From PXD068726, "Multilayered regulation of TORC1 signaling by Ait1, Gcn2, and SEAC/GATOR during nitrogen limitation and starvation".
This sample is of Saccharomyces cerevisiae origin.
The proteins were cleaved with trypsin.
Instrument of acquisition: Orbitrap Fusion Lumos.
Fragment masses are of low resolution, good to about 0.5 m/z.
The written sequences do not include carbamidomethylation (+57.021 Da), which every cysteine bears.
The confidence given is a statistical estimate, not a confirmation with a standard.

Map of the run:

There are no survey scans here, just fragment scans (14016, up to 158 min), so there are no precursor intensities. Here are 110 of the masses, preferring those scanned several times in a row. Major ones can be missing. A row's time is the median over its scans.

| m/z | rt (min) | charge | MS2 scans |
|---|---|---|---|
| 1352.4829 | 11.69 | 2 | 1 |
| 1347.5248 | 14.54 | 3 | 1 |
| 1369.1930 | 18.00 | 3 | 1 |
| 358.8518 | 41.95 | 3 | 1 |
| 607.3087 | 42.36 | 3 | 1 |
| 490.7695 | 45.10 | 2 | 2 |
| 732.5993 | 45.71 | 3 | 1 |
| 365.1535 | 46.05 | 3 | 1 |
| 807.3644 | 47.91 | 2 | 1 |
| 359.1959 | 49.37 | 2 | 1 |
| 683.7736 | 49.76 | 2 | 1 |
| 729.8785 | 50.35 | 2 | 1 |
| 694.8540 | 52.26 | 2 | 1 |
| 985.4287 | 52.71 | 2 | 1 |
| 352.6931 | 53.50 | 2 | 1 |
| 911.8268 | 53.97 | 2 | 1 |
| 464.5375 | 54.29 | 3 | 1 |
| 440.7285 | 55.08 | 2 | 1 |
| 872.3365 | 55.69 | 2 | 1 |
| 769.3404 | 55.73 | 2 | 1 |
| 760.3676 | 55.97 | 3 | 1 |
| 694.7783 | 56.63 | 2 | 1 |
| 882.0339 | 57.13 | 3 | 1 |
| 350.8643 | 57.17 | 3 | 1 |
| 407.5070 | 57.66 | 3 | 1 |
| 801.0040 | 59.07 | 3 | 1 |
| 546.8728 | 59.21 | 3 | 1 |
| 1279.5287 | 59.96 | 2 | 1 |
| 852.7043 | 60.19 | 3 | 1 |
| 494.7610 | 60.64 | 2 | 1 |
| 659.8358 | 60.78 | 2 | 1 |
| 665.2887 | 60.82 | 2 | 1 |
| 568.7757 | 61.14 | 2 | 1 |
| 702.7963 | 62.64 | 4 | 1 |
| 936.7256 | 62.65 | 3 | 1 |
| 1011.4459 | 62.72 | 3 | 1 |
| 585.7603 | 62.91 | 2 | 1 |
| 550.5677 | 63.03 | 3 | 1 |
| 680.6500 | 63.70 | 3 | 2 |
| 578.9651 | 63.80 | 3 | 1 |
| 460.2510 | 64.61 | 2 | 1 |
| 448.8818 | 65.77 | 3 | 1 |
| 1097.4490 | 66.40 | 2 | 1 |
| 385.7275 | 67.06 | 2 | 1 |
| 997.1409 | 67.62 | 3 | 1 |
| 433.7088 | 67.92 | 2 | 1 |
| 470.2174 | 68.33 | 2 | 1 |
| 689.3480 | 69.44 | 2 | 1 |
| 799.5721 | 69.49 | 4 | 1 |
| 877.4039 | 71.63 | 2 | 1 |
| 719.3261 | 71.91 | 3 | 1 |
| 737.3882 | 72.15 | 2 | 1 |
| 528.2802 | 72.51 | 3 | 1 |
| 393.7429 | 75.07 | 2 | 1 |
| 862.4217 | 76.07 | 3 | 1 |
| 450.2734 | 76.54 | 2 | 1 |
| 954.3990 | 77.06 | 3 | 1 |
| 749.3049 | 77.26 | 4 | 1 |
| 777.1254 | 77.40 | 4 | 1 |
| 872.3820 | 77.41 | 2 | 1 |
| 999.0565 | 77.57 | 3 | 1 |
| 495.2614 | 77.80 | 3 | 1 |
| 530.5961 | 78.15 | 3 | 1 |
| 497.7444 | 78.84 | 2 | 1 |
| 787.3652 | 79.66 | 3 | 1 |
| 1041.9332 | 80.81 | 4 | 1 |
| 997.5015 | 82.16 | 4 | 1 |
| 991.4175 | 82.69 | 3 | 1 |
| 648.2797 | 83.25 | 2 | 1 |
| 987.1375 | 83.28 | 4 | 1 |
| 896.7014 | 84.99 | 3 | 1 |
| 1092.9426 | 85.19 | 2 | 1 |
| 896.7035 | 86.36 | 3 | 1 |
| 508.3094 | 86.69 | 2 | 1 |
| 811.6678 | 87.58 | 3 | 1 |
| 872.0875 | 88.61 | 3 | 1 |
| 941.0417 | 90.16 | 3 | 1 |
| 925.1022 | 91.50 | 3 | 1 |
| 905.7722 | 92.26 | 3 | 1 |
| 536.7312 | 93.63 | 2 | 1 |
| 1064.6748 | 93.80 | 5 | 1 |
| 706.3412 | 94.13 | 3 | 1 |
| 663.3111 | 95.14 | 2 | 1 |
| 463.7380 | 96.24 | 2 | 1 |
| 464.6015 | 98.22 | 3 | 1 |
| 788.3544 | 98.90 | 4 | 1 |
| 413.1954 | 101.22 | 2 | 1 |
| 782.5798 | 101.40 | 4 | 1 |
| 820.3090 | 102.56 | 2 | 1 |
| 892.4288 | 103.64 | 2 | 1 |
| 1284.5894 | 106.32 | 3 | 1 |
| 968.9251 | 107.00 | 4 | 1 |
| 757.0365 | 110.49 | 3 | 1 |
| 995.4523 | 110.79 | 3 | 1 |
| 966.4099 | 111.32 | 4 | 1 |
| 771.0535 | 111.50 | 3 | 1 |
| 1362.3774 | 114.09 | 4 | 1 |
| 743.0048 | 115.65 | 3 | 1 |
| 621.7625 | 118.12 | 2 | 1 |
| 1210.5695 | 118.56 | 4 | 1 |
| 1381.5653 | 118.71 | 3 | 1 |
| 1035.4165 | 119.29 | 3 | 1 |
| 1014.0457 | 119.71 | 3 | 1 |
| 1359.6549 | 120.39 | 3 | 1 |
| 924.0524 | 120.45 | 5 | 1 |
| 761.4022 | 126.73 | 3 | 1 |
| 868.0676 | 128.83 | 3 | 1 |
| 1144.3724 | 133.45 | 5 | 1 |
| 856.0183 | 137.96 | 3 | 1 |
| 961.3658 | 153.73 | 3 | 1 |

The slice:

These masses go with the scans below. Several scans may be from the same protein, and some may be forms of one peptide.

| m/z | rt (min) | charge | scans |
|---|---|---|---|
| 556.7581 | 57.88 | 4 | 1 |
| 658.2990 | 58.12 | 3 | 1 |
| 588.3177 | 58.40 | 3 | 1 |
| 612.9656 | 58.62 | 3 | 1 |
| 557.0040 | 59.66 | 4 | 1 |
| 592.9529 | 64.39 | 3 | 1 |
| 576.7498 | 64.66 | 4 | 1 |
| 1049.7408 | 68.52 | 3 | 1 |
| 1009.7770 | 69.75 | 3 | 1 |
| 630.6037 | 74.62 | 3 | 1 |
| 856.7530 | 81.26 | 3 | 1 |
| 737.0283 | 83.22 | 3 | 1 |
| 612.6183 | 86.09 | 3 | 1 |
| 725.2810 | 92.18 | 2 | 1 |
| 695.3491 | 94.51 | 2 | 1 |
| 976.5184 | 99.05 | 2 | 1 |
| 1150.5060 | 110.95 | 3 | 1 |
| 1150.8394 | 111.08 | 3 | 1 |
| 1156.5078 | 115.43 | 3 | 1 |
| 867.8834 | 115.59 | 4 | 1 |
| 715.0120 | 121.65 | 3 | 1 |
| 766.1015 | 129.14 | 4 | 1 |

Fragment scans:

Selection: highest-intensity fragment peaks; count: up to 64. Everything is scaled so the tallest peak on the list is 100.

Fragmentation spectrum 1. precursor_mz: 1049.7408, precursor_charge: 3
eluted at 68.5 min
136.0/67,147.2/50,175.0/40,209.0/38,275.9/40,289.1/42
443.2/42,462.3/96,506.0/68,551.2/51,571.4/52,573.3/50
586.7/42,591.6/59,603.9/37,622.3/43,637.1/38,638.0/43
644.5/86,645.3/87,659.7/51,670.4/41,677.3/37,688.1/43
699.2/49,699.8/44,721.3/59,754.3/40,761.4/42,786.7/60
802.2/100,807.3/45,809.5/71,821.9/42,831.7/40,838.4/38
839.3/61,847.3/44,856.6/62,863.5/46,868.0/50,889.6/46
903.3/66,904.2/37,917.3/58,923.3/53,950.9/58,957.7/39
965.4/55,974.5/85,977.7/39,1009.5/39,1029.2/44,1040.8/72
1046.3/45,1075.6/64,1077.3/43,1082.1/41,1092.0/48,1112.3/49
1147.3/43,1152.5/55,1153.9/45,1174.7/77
Best match: DERNEYGSGSGNGSGSGSCDTATNDS[+79.9663]DLEK at M+1, 75%; DERNEYGSGSGNGSGSGSCDTAT[+79.9663]NDSDLEK at M+1, 5%
These differ only in where the modification sits.
Protein: Glutathione transferase 3 (GTT3, P39996), if the peptide is right
Assignments under the best match: y1 = 147.2, b5 = 644.5, b6 = 807.3, b11 = 1152.5, y9-H3PO4 = 974.5, y10-H3PO4 = 1075.6, Imm-Y = 136.0

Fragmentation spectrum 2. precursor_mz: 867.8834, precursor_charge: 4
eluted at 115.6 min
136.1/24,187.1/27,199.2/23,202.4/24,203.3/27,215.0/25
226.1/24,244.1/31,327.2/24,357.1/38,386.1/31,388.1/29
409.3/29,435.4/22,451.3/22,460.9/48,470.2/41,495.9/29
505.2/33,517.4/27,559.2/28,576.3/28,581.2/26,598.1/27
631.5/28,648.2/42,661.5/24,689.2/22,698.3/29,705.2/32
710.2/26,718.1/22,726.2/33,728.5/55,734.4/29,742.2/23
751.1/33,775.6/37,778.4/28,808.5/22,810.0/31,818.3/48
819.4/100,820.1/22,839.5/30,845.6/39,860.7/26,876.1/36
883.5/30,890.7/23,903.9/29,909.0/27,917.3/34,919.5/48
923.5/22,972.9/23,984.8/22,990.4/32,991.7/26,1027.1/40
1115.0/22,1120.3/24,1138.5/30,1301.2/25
Best match: KEVS[+79.9663]NSTVDADNGASDFEAGQQFATELDQGEK at M+1, 30%; KEVSNS[+79.9663]TVDADNGASDFEAGQQFATELDQGEK at M+1, 25%; KEVSNSTVDADNGAS[+79.9663]DFEAGQQFATELDQGEK at M+1, 25%; KEVSNST[+79.9663]VDADNGASDFEAGQQFATELDQGEK at M+1, 10%
These differ only in where the modification sits.
Protein: High-affinity methionine permease (MUP1, P50276)
Assignments under the best match: y5 = 576.3, y6 = 689.2, y7 = 818.3, y8 = 919.5, y9 = 990.4, b3 = 357.1, b15++ = 778.4, y5-NH3 = 559.2

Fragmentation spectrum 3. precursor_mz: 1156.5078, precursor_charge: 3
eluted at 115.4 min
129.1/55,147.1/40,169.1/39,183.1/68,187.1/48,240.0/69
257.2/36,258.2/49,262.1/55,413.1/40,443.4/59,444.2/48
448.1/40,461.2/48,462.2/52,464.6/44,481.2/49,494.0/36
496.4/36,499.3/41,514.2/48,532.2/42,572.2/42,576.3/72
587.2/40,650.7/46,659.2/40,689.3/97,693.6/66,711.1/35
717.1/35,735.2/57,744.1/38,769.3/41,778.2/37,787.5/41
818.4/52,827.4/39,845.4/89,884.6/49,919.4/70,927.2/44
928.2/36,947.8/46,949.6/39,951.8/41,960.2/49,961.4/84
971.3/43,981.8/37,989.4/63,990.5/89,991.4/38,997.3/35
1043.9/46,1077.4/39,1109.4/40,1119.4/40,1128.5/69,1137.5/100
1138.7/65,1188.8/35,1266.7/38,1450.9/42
Best match: KEVSNSTVDADNGAS[+79.9663]DFEAGQQFATELDQGEK, 60%; KEVS[+79.9663]NSTVDADNGASDFEAGQQFATELDQGEK, 25%; KEVSNS[+79.9663]TVDADNGASDFEAGQQFATELDQGEK, 10%; KEVSNST[+79.9663]VDADNGASDFEAGQQFATELDQGEK, 5%
These differ only in where the modification sits.
Protein: High-affinity methionine permease (MUP1, P50276)
Assignments under the best match: y1 = 147.1, y4 = 461.2, y5 = 576.3, y6 = 689.3, y7 = 818.4, y8 = 919.4, y9 = 990.5, y10 = 1137.5, b2 = 258.2, b8 = 845.4, b11-H2O = 1128.5, y9 iso1 = 991.4

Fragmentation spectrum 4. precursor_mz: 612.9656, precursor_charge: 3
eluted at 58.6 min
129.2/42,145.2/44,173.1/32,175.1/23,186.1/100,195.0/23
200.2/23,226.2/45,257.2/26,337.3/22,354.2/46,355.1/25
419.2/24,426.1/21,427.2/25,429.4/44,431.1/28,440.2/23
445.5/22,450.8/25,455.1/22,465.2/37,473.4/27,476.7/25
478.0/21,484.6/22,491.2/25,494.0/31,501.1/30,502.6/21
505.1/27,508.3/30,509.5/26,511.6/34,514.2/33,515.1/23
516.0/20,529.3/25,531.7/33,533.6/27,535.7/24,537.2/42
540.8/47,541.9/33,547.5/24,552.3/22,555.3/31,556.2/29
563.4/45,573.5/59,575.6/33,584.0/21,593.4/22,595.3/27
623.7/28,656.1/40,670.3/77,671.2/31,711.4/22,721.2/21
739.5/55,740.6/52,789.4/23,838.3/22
Best match: TAQQPQQFAPS[+79.9663]PSNKK, 90%; TAQQPQQFAPSPS[+79.9663]NKK, 5%
These differ only in where the modification sits.
Protein: MAP kinase kinase PBS2 (PBS2, P08018)
Assignments under the best match: y5 = 573.5, y8++ = 455.1, b2 = 173.1, b4 = 429.4, b8++ = 465.2, b9++ = 501.1, y1-H2O = 129.2, y7-H3PO4 = 739.5, a2 = 145.2

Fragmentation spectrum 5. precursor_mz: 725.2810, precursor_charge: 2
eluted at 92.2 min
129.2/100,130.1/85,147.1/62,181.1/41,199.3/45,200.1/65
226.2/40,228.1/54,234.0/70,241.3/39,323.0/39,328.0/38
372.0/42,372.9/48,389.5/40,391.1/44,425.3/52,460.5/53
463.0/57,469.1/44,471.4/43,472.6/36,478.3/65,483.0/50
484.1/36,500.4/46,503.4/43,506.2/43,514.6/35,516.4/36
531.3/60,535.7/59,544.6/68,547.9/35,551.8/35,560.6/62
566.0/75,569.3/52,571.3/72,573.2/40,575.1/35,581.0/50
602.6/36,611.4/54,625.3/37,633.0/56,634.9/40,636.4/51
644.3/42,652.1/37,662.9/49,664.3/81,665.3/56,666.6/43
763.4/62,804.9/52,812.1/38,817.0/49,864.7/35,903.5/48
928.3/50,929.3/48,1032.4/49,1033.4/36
Best match: DGFES[+79.9663]AVGEEDSK, 99%
Protein: RNA-binding protein SRO9 (SRO9, P25567)
Assignments: y1 = 147.1, y2 = 234.0, y4 = 478.3, y6 = 664.3, y7 = 763.4, y10++ = 566.0, y1-H2O = 129.2, y9-H3PO4 = 903.5

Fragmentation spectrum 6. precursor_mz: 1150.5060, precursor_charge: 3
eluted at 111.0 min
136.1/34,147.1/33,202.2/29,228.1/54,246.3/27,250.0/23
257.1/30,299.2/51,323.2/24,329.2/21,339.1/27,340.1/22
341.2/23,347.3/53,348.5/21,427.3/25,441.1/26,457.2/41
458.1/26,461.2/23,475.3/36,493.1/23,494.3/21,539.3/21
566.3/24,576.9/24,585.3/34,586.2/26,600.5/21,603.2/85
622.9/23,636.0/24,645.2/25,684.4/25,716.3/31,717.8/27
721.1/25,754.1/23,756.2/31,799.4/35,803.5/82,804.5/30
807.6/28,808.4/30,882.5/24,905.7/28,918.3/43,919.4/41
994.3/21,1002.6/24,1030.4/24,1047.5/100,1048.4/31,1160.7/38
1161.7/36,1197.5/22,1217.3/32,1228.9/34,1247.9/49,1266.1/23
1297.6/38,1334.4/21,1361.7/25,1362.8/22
Best match: INNSGSNNNDNSNYTQS[+79.9663]PSNSLEDSIQQTVK, 65%; INNSGSNNNDNSNYTQSPS[+79.9663]NSLEDSIQQTVK, 10%; INNSGSNNNDNSNYT[+79.9663]QSPSNSLEDSIQQTVK, 5%; INNSGSNNNDNS[+79.9663]NYTQSPSNSLEDSIQQTVK, 5%
These differ only in where the modification sits.
Protein: Transcription factor RLM1 (RLM1, Q12224)
Assignments under the best match: y1 = 147.1, y2 = 246.3, y3 = 347.3, y4 = 475.3, y5 = 603.2, y6 = 716.3, y7 = 803.5, y8 = 918.3, y9 = 1047.5, y10 = 1160.7, y12 = 1361.7, b2 = 228.1, b10 = 1030.4, y3-H2O = 329.2, Imm-Y = 136.1, y7 iso1 = 804.5, y9 iso1 = 1048.4, y12 iso1 = 1362.8

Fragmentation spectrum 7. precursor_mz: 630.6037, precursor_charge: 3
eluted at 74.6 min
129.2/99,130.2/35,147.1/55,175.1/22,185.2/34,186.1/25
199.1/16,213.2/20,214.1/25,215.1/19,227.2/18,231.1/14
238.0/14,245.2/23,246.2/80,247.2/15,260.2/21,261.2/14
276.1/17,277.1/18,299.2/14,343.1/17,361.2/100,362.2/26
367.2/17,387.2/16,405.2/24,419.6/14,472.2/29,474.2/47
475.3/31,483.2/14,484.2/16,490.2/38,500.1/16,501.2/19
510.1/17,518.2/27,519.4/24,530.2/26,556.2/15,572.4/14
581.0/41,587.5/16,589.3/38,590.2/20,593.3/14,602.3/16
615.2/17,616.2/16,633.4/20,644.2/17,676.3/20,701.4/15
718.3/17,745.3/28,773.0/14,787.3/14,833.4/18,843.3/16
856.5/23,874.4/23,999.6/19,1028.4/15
Best match: KFEIDNGNES[+79.9663]GEEDVK, 99%
Protein: tRNA (uracil-O(2)-)-methyltransferase (TRM44, Q02648)
Assignments: y1 = 147.1, y2 = 246.2, y3 = 361.2, y4 = 490.2, y6 = 676.3, y7 = 843.3, y10++ = 572.4, b2 = 276.1, b3 = 405.2, b4 = 518.2, b5 = 633.4, y1-H2O = 129.2, y7-H3PO4 = 745.3, y8-H3PO4 = 874.4, b3-H2O = 387.2, b4-NH3 = 501.2, b11-H3PO4++ = 587.5, y3 iso1 = 362.2

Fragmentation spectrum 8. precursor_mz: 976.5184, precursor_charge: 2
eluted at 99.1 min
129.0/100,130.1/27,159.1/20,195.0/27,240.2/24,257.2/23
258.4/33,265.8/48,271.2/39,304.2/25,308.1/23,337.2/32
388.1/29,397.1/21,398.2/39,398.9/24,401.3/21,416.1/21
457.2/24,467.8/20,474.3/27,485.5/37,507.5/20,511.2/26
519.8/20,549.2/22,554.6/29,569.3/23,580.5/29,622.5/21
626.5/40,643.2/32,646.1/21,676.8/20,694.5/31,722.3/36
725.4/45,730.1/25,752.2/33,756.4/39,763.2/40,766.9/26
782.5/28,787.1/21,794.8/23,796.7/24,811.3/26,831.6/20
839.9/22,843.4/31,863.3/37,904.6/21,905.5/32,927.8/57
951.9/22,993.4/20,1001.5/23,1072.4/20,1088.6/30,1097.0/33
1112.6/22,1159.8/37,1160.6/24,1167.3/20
Best match: SSKIS[+79.9663]PLSASASGPLTLQK, 90%; S[+79.9663]SKISPLSASASGPLTLQK, 5%
These differ only in where the modification sits.
Protein: Transcription factor RLM1 (RLM1, Q12224)
Assignments under the best match: y3 = 388.1, y7 = 756.4, y8 = 843.4, y10 = 1001.5, y11 = 1072.4, y12 = 1159.8, y12++ = 580.5, b4 = 416.1, b10++ = 519.8, y1-H2O = 129.0, y2-H2O = 257.2, b4-H2O = 398.2, b8-H3PO4 = 782.5, b8-NH3 = 863.3, precursor-H3PO4++ = 927.8, y12 iso1 = 1160.6

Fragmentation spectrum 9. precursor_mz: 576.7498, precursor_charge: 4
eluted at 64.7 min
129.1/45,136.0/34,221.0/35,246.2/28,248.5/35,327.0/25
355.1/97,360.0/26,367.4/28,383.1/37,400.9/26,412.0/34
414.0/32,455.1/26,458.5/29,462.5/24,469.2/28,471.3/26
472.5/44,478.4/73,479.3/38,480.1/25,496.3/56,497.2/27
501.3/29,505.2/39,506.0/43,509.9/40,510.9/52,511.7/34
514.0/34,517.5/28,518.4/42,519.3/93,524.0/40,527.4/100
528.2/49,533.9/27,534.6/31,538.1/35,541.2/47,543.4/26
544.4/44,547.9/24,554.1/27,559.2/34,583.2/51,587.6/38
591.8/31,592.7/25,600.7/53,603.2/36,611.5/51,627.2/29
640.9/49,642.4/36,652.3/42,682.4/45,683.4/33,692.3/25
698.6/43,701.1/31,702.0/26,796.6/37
Best match: RTS[+79.9663]STSSHY[+79.9663]NNINADLHAR, 10%; RT[+79.9663]SSTSSHY[+79.9663]NNINADLHAR, 10%; RTSS[+79.9663]TSSHY[+79.9663]NNINADLHAR, 10%; RTS[+79.9663]STSS[+79.9663]HYNNINADLHAR, 5%
These differ only in where the modification sits.
Protein: MAP kinase kinase PBS2 (PBS2, P08018), if the peptide is right
Assignments under the best match: y2 = 246.2, y3 = 383.1, y4 = 496.3, y5 = 611.5, y6 = 682.4, y7 = 796.6, b11++ = 698.6, a1 = 129.1

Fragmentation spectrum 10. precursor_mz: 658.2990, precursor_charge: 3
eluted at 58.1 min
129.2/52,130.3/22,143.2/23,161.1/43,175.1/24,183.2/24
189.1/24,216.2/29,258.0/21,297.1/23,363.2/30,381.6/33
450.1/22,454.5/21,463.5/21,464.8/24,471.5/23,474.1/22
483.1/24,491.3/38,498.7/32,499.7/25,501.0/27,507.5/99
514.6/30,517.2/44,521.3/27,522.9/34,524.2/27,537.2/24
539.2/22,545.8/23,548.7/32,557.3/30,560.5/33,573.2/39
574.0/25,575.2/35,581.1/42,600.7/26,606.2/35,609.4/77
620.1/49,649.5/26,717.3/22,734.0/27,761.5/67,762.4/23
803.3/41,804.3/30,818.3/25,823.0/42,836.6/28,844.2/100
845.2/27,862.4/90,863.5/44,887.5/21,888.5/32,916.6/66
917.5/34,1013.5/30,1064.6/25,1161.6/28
Best match: TSATREDTPLS[+79.9663]QNESTR, 95%
Protein: ISWI chromatin-remodeling complex ATPase ISW2 (ISW2, Q08773)
Assignments: y1 = 175.1, y3 = 363.2, y5 = 606.2, b2 = 189.1, b5 = 517.2, b7 = 761.5, b8 = 862.4, b10++ = 537.2, b11++ = 620.1, y4-H2O = 474.1, y6-NH3 = 717.3, y7-H3PO4 = 803.3, y16-H3PO4++ = 887.5, a2 = 161.1, y8++ or y9-H3PO4++ = 507.5, b7 iso1 = 762.4, b8 iso1 = 863.5

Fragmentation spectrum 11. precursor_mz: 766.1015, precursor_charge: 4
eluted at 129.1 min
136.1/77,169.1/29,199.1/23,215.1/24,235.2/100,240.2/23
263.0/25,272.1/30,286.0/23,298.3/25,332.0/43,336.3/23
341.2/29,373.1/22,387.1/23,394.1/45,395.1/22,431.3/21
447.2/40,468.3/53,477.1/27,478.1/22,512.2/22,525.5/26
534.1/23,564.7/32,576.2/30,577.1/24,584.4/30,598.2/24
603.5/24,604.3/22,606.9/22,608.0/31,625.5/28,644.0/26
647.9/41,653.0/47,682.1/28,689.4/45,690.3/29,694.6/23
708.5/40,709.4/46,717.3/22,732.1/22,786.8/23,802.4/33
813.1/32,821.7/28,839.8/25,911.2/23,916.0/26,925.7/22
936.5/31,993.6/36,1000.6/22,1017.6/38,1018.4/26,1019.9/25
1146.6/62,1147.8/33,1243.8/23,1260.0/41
Best match: VYDDTIGDVDT[+79.9663]QEDGVIETNIIEHYK, 80%; VYDDT[+79.9663]IGDVDTQEDGVIETNIIEHYK, 10%
These differ only in where the modification sits.
Protein: High-affinity methionine permease (MUP1, P50276)
Assignments under the best match: y3 = 447.2, y4 = 576.2, y5 = 689.4, y6 = 802.4, y8 = 1017.6, y9 = 1146.6, y12++ = 708.5, b2 = 263.0, b22++ = 1243.8, y8-NH3 = 1000.6, y17-H3PO4++ = 993.6, b13-H3PO4++ = 717.3, a2 = 235.2, Imm-Y = 136.1, y8 iso1 = 1018.4, y9 iso1 = 1147.8

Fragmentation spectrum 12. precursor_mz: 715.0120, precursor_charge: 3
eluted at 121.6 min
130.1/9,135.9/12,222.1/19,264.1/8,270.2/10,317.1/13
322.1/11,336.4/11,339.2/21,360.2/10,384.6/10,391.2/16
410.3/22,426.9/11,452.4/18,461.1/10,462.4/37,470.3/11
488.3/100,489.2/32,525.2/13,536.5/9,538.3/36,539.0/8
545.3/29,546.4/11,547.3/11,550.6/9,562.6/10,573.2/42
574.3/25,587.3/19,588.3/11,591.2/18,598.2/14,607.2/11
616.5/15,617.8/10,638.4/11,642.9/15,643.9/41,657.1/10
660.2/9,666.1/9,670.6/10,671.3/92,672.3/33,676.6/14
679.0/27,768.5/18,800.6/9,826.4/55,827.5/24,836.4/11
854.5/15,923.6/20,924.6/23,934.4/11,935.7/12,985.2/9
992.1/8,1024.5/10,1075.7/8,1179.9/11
Best match: RLS[+79.9663]AYPPSTS[+79.9663]PPLQPPFK, 80%; RLS[+79.9663]AYPPST[+79.9663]SPPLQPPFK, 10%
These differ only in where the modification sits.
Protein: Dual specificity protein kinase YAK1 (YAK1, P14680)
Assignments under the best match: y3 = 391.2, y4 = 488.3, y7 = 826.4, y8 = 923.6, y8++ = 462.4, b2 = 270.2, b5 = 671.3, b5++ = 336.4, y4-H2O = 470.3, b3-H3PO4 = 339.2, b4-H3PO4 = 410.3, b5-H3PO4 = 573.2, b8-H2O = 934.4, y4 iso1 = 489.2, b5 iso1 = 672.3, y7 iso1 = 827.5

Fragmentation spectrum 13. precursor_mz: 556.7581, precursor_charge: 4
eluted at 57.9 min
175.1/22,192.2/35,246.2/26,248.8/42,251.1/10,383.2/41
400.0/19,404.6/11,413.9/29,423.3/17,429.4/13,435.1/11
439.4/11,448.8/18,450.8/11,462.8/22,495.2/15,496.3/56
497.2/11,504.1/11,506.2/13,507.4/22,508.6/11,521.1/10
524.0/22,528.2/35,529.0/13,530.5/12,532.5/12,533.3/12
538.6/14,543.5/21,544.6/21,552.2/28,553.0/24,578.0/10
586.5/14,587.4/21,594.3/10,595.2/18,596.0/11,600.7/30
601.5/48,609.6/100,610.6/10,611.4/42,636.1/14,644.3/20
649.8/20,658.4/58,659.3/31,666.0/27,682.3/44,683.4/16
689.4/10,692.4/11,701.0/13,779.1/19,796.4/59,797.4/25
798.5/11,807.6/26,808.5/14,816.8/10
Best match: RTSSTS[+79.9663]SHYNNINADLHAR, 40%; RTSSTSS[+79.9663]HYNNINADLHAR, 35%; RTS[+79.9663]STSSHYNNINADLHAR, 5%
These differ only in where the modification sits.
Protein: MAP kinase kinase PBS2 (PBS2, P08018)
Assignments under the best match: y1 = 175.1, y2 = 246.2, y3 = 383.2, y3++ = 192.2, y4 = 496.3, y4++ = 248.8, y5 = 611.4, y6 = 682.3, y7 = 796.4, b8++ = 462.8, b10++ = 601.5, b11++ = 658.4, b14++ = 807.6, y5-NH3 = 594.3, b7-H3PO4 = 689.4, b8-H3PO4++ = 413.9, b9-H3PO4++ = 495.2, b11-H3PO4++ = 609.6, b12-H3PO4++ = 666.0, precursor-H3PO4++++ = 532.5, y4 iso1 = 497.2, y6 iso1 = 683.4, y7 iso1 = 797.4

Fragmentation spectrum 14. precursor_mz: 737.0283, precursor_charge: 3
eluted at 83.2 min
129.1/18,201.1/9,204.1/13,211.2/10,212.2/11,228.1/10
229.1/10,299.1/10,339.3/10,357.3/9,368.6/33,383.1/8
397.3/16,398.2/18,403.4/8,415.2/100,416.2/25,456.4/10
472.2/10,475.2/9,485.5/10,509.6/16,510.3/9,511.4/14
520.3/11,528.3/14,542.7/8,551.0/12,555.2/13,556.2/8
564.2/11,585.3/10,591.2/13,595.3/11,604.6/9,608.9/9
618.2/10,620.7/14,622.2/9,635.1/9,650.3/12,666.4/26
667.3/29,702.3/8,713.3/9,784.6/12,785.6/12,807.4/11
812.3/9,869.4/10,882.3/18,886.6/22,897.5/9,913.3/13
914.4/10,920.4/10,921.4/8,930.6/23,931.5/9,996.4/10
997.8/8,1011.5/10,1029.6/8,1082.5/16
Best match: TKEGS[+79.9663]VEAINAVNNSSLPNGK, 55%; T[+79.9663]KEGSVEAINAVNNSSLPNGK, 40%
These differ only in where the modification sits.
Protein: UBP3-associated protein BRE5 (BRE5, P53741)
Assignments under the best match: y2 = 204.1, y4 = 415.2, y5 = 528.3, y7 = 702.3, y9 = 930.6, y10 = 1029.6, y11++ = 551.0, b8 = 882.3, y1-H2O = 129.1, y4-H2O = 397.3, y5-H2O = 510.3, b7-H3PO4 = 713.3, b7-H3PO4++ = 357.3, b10++ or a5 = 555.2, b10-H3PO4 or y10-H2O = 1011.5, b11-H3PO4 or y11-H2O = 1082.5, y9 iso1 = 931.5

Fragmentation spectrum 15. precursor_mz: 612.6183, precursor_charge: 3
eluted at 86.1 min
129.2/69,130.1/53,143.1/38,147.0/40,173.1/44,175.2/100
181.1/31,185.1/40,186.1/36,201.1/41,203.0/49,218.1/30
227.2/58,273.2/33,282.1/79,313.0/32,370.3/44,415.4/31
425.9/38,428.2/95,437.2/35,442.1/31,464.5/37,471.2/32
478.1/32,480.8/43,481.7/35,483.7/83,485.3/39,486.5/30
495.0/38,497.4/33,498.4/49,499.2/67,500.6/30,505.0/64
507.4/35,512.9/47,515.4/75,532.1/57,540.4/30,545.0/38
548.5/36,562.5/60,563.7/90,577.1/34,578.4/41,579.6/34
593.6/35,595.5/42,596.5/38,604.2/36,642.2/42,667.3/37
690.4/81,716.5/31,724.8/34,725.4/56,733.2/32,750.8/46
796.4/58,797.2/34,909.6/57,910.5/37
Best match: MASS[+79.9663]PTGSKLEYSLER, 90%
Protein: Serine/threonine-protein kinase PSK1 (PSK1, P31374)
Assignments: y1 = 175.2, y5 = 667.3, y6 = 796.4, y7 = 909.6, y11++ = 642.2, y12++ = 690.4, b2 = 203.0, b9++ = 464.5, y7 iso1 = 910.5

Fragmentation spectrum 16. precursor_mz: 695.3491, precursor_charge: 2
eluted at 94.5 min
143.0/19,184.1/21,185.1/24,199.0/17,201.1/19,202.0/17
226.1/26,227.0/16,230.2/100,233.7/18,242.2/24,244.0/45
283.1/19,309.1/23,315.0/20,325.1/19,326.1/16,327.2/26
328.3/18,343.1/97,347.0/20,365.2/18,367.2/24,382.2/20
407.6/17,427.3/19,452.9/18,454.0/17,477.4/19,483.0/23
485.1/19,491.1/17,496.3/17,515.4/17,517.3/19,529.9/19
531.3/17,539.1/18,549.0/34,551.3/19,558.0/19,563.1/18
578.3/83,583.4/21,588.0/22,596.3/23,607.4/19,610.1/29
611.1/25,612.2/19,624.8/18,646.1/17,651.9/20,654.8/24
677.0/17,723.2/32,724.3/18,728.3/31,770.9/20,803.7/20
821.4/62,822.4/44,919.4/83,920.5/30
Best match: NDLQPVLNAT[+79.9663]PK, 99%
Protein: Dual specificity protein kinase YAK1 (YAK1, P14680)
Assignments: y2 = 244.0, y4 = 496.3, y5 = 610.1, y6 = 723.2, y8 = 919.4, b2 = 230.2, b3 = 343.1, y2-H2O = 226.1, y3-H3PO4 = 327.2, y8-H3PO4 = 821.4, b3-H2O = 325.1, b5-NH3 = 551.3, a3 = 315.0, y8 iso1 = 920.5

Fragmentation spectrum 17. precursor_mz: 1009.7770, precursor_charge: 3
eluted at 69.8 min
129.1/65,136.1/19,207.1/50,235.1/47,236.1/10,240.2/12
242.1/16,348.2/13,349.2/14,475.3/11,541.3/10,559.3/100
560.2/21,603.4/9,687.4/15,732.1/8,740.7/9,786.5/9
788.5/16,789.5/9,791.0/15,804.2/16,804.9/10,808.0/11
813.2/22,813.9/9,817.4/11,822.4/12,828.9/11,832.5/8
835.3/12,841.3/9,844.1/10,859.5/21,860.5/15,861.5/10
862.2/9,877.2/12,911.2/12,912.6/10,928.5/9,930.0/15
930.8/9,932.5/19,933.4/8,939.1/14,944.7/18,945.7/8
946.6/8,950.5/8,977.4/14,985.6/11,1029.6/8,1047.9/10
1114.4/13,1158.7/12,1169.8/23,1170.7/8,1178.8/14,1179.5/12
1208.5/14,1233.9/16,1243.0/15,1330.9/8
Best match: AYIKEDDDEKPQS[+79.9663]GDET[+79.9663]SATKPLSSR, 50%; AYIKEDDDEKPQS[+79.9663]GDETS[+79.9663]ATKPLSSR, 45%
These differ only in where the modification sits.
Protein: Glutathione transferase 3 (GTT3, P39996)
Assignments under the best match: y3 = 349.2, y5 = 559.3, y6 = 687.4, y7 = 788.5, y8 = 859.5, y9 = 946.6, b2 = 235.1, b3 = 348.2, b7 = 835.3, b8 = 950.5, b14++ = 828.9, y5-H2O = 541.3, y9-H2O = 928.5, y10-H3PO4 = 1029.6, b7-H2O = 817.4, a2 = 207.1, a10 = 1179.5, precursor-H3PO4+++ = 977.4, Imm-Y = 136.1, y5 iso1 = 560.2, y7 iso1 = 789.5

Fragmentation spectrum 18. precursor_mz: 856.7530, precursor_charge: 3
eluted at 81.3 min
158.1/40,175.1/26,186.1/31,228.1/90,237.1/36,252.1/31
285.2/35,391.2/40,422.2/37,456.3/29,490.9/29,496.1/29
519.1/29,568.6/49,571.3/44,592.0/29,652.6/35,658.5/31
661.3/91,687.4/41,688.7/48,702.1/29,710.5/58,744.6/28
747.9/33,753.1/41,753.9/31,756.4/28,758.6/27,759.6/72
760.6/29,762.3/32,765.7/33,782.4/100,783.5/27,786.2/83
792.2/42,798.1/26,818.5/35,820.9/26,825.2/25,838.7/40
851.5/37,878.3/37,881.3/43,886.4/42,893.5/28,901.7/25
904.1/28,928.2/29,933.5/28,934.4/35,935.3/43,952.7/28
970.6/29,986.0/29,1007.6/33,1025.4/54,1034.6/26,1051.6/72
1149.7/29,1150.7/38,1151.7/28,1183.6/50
Best match: NAVHNATTATSDHVVTS[+79.9663]PNPLSVR, 85%; NAVHNATTATSDHVVT[+79.9663]SPNPLSVR, 5%
These differ only in where the modification sits.
Protein: Protein CAF130 (CAF130, P53280)
Assignments under the best match: y1 = 175.1, y5 = 571.3, y7 = 782.4, y10 = 1149.7, y21+++ = 762.3, b2 = 186.1, b3 = 285.2, b4 = 422.2, b12 = 1183.6, b13++ = 661.3, b14++ = 710.5, y4-H2O = 456.3, y9-H3PO4 = 952.7, y10-H3PO4 = 1051.6, y11-H3PO4 = 1150.7, b5-NH3 = 519.1, b18-H3PO4++ = 893.5, b18-H2O++ = 933.5, a2 = 158.1, y13-H3PO4++ or b14-NH3++ = 702.1, y7 iso1 = 783.5, y11-H3PO4 iso1 = 1151.7

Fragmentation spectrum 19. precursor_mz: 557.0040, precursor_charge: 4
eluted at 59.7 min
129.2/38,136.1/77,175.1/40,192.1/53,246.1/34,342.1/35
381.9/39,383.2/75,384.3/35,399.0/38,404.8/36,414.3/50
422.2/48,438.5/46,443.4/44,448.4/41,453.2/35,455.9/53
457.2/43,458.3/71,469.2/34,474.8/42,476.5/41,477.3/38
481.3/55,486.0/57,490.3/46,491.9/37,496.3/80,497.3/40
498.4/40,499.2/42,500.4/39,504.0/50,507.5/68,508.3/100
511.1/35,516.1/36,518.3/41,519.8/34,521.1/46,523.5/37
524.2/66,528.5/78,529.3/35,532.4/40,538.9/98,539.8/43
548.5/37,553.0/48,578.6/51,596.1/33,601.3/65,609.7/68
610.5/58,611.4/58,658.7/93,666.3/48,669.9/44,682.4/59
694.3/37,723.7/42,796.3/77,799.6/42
Best match: RTSSTSSHY[+79.9663]NN[+0.9840]INADLHAR, 50%; RTSSTSSHY[+79.9663]N[+0.9840]NINADLHAR, 30%; RTSSTSSHY[+79.9663]NNIN[+0.9840]ADLHAR, 5%
Protein: MAP kinase kinase PBS2 (PBS2, P08018)
Assignments under the best match: y1 = 175.1, y2 = 246.1, y3 = 383.2, y4 = 496.3, y5 = 611.4, y6 = 682.4, y7 = 796.3, b10++ = 601.3, b11++ = 658.7

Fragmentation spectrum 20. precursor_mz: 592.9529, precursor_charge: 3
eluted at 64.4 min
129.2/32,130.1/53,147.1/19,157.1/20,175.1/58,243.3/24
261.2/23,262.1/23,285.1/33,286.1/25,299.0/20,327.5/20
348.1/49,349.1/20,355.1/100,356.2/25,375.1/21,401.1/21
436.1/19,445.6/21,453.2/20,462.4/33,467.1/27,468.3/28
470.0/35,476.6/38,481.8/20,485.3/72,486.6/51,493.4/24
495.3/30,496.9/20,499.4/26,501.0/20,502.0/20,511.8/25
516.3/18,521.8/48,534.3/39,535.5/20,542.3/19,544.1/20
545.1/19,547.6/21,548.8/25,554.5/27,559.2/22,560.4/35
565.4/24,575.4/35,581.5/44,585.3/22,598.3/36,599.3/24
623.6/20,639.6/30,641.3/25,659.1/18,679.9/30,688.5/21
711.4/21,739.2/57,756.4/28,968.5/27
Best match: DSTVRQS[+79.9663]PDILHSNK, 95%
Protein: Chromosomal passenger complex protein BIR1 (BIR1, P47134)
Assignments: y1 = 147.1, y2 = 261.2, y3 = 348.1, y4 = 485.3, y5 = 598.3, y6 = 711.4, y8++ = 462.4, b5 = 559.2, b8++ = 476.6, y1-H2O = 129.2, y9-H3PO4++ = 496.9, b5-NH3 = 542.3, b7-H3PO4 = 756.4, a2 = 175.1, y4-H2O or b8-H2O++ = 467.1, precursor-H3PO4+++ = 560.4

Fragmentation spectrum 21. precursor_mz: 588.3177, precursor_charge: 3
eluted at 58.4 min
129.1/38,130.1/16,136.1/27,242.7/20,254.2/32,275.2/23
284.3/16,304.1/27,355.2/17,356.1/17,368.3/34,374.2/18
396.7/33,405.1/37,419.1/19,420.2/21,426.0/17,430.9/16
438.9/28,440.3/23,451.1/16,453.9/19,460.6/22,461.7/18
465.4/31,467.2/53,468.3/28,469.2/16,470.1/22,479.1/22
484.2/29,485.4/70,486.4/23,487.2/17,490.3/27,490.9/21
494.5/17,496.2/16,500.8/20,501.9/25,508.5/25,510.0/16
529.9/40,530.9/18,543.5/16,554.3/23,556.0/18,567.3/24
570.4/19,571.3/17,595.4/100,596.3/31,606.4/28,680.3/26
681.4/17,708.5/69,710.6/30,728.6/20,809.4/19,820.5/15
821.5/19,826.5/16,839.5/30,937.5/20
Best match: RPNVQLTQSSS[+79.9663]PIKK, 90%; RPNVQLTQSS[+79.9663]SPIKK, 5%
These differ only in where the modification sits.
Protein: Chromosomal passenger complex protein BIR1 (BIR1, P47134)
Assignments under the best match: y2 = 275.2, y4 = 485.4, y7 = 826.5, b2 = 254.2, b3 = 368.3, b4 = 467.2, b5 = 595.4, b6 = 708.5, b8 = 937.5, a1 or y1-H2O = 129.1, precursor-H3PO4+++ = 556.0, y4 iso1 = 486.4, b5 iso1 = 596.3

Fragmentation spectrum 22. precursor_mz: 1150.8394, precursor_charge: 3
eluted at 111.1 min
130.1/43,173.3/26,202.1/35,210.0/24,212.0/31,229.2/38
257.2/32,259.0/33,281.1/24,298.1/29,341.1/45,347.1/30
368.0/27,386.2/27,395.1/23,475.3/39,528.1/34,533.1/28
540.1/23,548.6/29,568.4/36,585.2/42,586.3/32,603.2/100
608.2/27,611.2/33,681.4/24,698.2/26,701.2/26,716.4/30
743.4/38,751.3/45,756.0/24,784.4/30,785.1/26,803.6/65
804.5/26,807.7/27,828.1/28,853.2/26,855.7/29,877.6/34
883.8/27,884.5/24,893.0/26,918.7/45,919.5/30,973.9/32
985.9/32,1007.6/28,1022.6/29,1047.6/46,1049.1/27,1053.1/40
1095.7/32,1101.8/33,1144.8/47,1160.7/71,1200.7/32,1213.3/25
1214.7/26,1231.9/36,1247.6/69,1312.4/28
Best match: INNSGSNNNDNSNYTQS[+79.9663]PSNSLEDSIQQTVK at M+1, 60%; INNSGSNNNDNSNYTQSPS[+79.9663]NSLEDSIQQTVK at M+1, 10%; INNSGSNNNDNSNYT[+79.9663]QSPSNSLEDSIQQTVK at M+1, 5%
These differ only in where the modification sits.
Protein: Transcription factor RLM1 (RLM1, Q12224), if the peptide is right
Assignments under the best match: y3 = 347.1, y4 = 475.3, y5 = 603.2, y6 = 716.4, y7 = 803.6, y8 = 918.7, y9 = 1047.6, y10 = 1160.7, y11 = 1247.6, y12++ = 681.4, b2-H2O = 210.0, y18++ or b20-H3PO4++ = 1053.1, y7 iso1 = 804.5, y8 iso1 = 919.5

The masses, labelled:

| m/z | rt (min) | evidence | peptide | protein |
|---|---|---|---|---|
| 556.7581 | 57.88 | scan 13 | RTSSTS[+79.9663]SHYNNINADLHAR (site uncertain) | PBS2 |
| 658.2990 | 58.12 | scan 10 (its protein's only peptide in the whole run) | TSATREDTPLS[+79.9663]QNESTR | ISW2 (rests on one peptide) |
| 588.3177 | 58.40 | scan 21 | RPNVQLTQSSS[+79.9663]PIKK (site uncertain) | BIR1 |
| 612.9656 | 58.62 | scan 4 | TAQQPQQFAPS[+79.9663]PSNKK (site uncertain) | PBS2 |
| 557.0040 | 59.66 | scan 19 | RTSSTSSHY[+79.9663]NN[+0.9840]INADLHAR (uncertain) | PBS2 |
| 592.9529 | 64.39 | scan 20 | DSTVRQS[+79.9663]PDILHSNK | BIR1 |
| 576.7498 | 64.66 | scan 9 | RTS[+79.9663]STSSHY[+79.9663]NNINADLHAR (only a guess) | PBS2, if the peptide is right |
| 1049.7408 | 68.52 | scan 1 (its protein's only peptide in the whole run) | DERNEYGSGSGNGSGSGSCDTATNDS[+79.9663]DLEK at M+1 (uncertain) | GTT3, if the peptide is right (rests on one peptide) |
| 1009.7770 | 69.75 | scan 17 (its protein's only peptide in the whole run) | AYIKEDDDEKPQS[+79.9663]GDET[+79.9663]SATKPLSSR (site uncertain) | GTT3 (rests on one peptide) |
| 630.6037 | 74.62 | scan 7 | KFEIDNGNES[+79.9663]GEEDVK | TRM44 |
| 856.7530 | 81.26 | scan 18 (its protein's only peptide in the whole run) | NAVHNATTATSDHVVTS[+79.9663]PNPLSVR (site uncertain) | CAF130 (rests on one peptide) |
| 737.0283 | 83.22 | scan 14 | TKEGS[+79.9663]VEAINAVNNSSLPNGK (site uncertain) | BRE5 |
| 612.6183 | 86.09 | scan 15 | MASS[+79.9663]PTGSKLEYSLER | PSK1 |
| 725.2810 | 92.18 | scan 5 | DGFES[+79.9663]AVGEEDSK | SRO9 |
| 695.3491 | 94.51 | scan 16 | NDLQPVLNAT[+79.9663]PK | YAK1 |
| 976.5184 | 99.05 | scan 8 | SSKIS[+79.9663]PLSASASGPLTLQK (site uncertain) | RLM1 |
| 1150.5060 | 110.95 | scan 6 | INNSGSNNNDNSNYTQS[+79.9663]PSNSLEDSIQQTVK (site uncertain) | RLM1 |
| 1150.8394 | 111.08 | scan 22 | INNSGSNNNDNSNYTQS[+79.9663]PSNSLEDSIQQTVK at M+1 (uncertain) | RLM1, if the peptide is right |
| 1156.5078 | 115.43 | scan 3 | KEVSNSTVDADNGAS[+79.9663]DFEAGQQFATELDQGEK (site uncertain) | MUP1 |
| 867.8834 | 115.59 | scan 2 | KEVS[+79.9663]NSTVDADNGASDFEAGQQFATELDQGEK at M+1 (site uncertain) | MUP1 |
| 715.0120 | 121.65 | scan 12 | RLS[+79.9663]AYPPSTS[+79.9663]PPLQPPFK (site uncertain) | YAK1 |
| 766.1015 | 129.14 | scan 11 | VYDDTIGDVDT[+79.9663]QEDGVIETNIIEHYK (site uncertain) | MUP1 |

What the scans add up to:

- Scans 2, 3 and 11: 2 peptides of High-affinity methionine permease (MUP1, P50276). These scans cover residues 28-59 and 542-567 of its 574 residues.
- Scans 4, 13 and 19: 2 peptides of MAP kinase kinase PBS2 (PBS2, P08018). These scans cover residues 35-53 and 238-253 of its 668 residues. Scan 9 may belong here too.
- Scans 6 and 8: 2 peptides of Transcription factor RLM1 (RLM1, Q12224). These scans cover residues 283-313 and 370-388 of its 676 residues. Scan 22 may belong here too.
- Scans 12 and 16: 2 peptides of Dual specificity protein kinase YAK1 (YAK1, P14680). These scans cover residues 238-255 and 279-290 of its 807 residues.
- Scans 20 and 21: 2 peptides of Chromosomal passenger complex protein BIR1 (BIR1, P47134). These scans cover residues 373-387 and 581-595 of its 954 residues.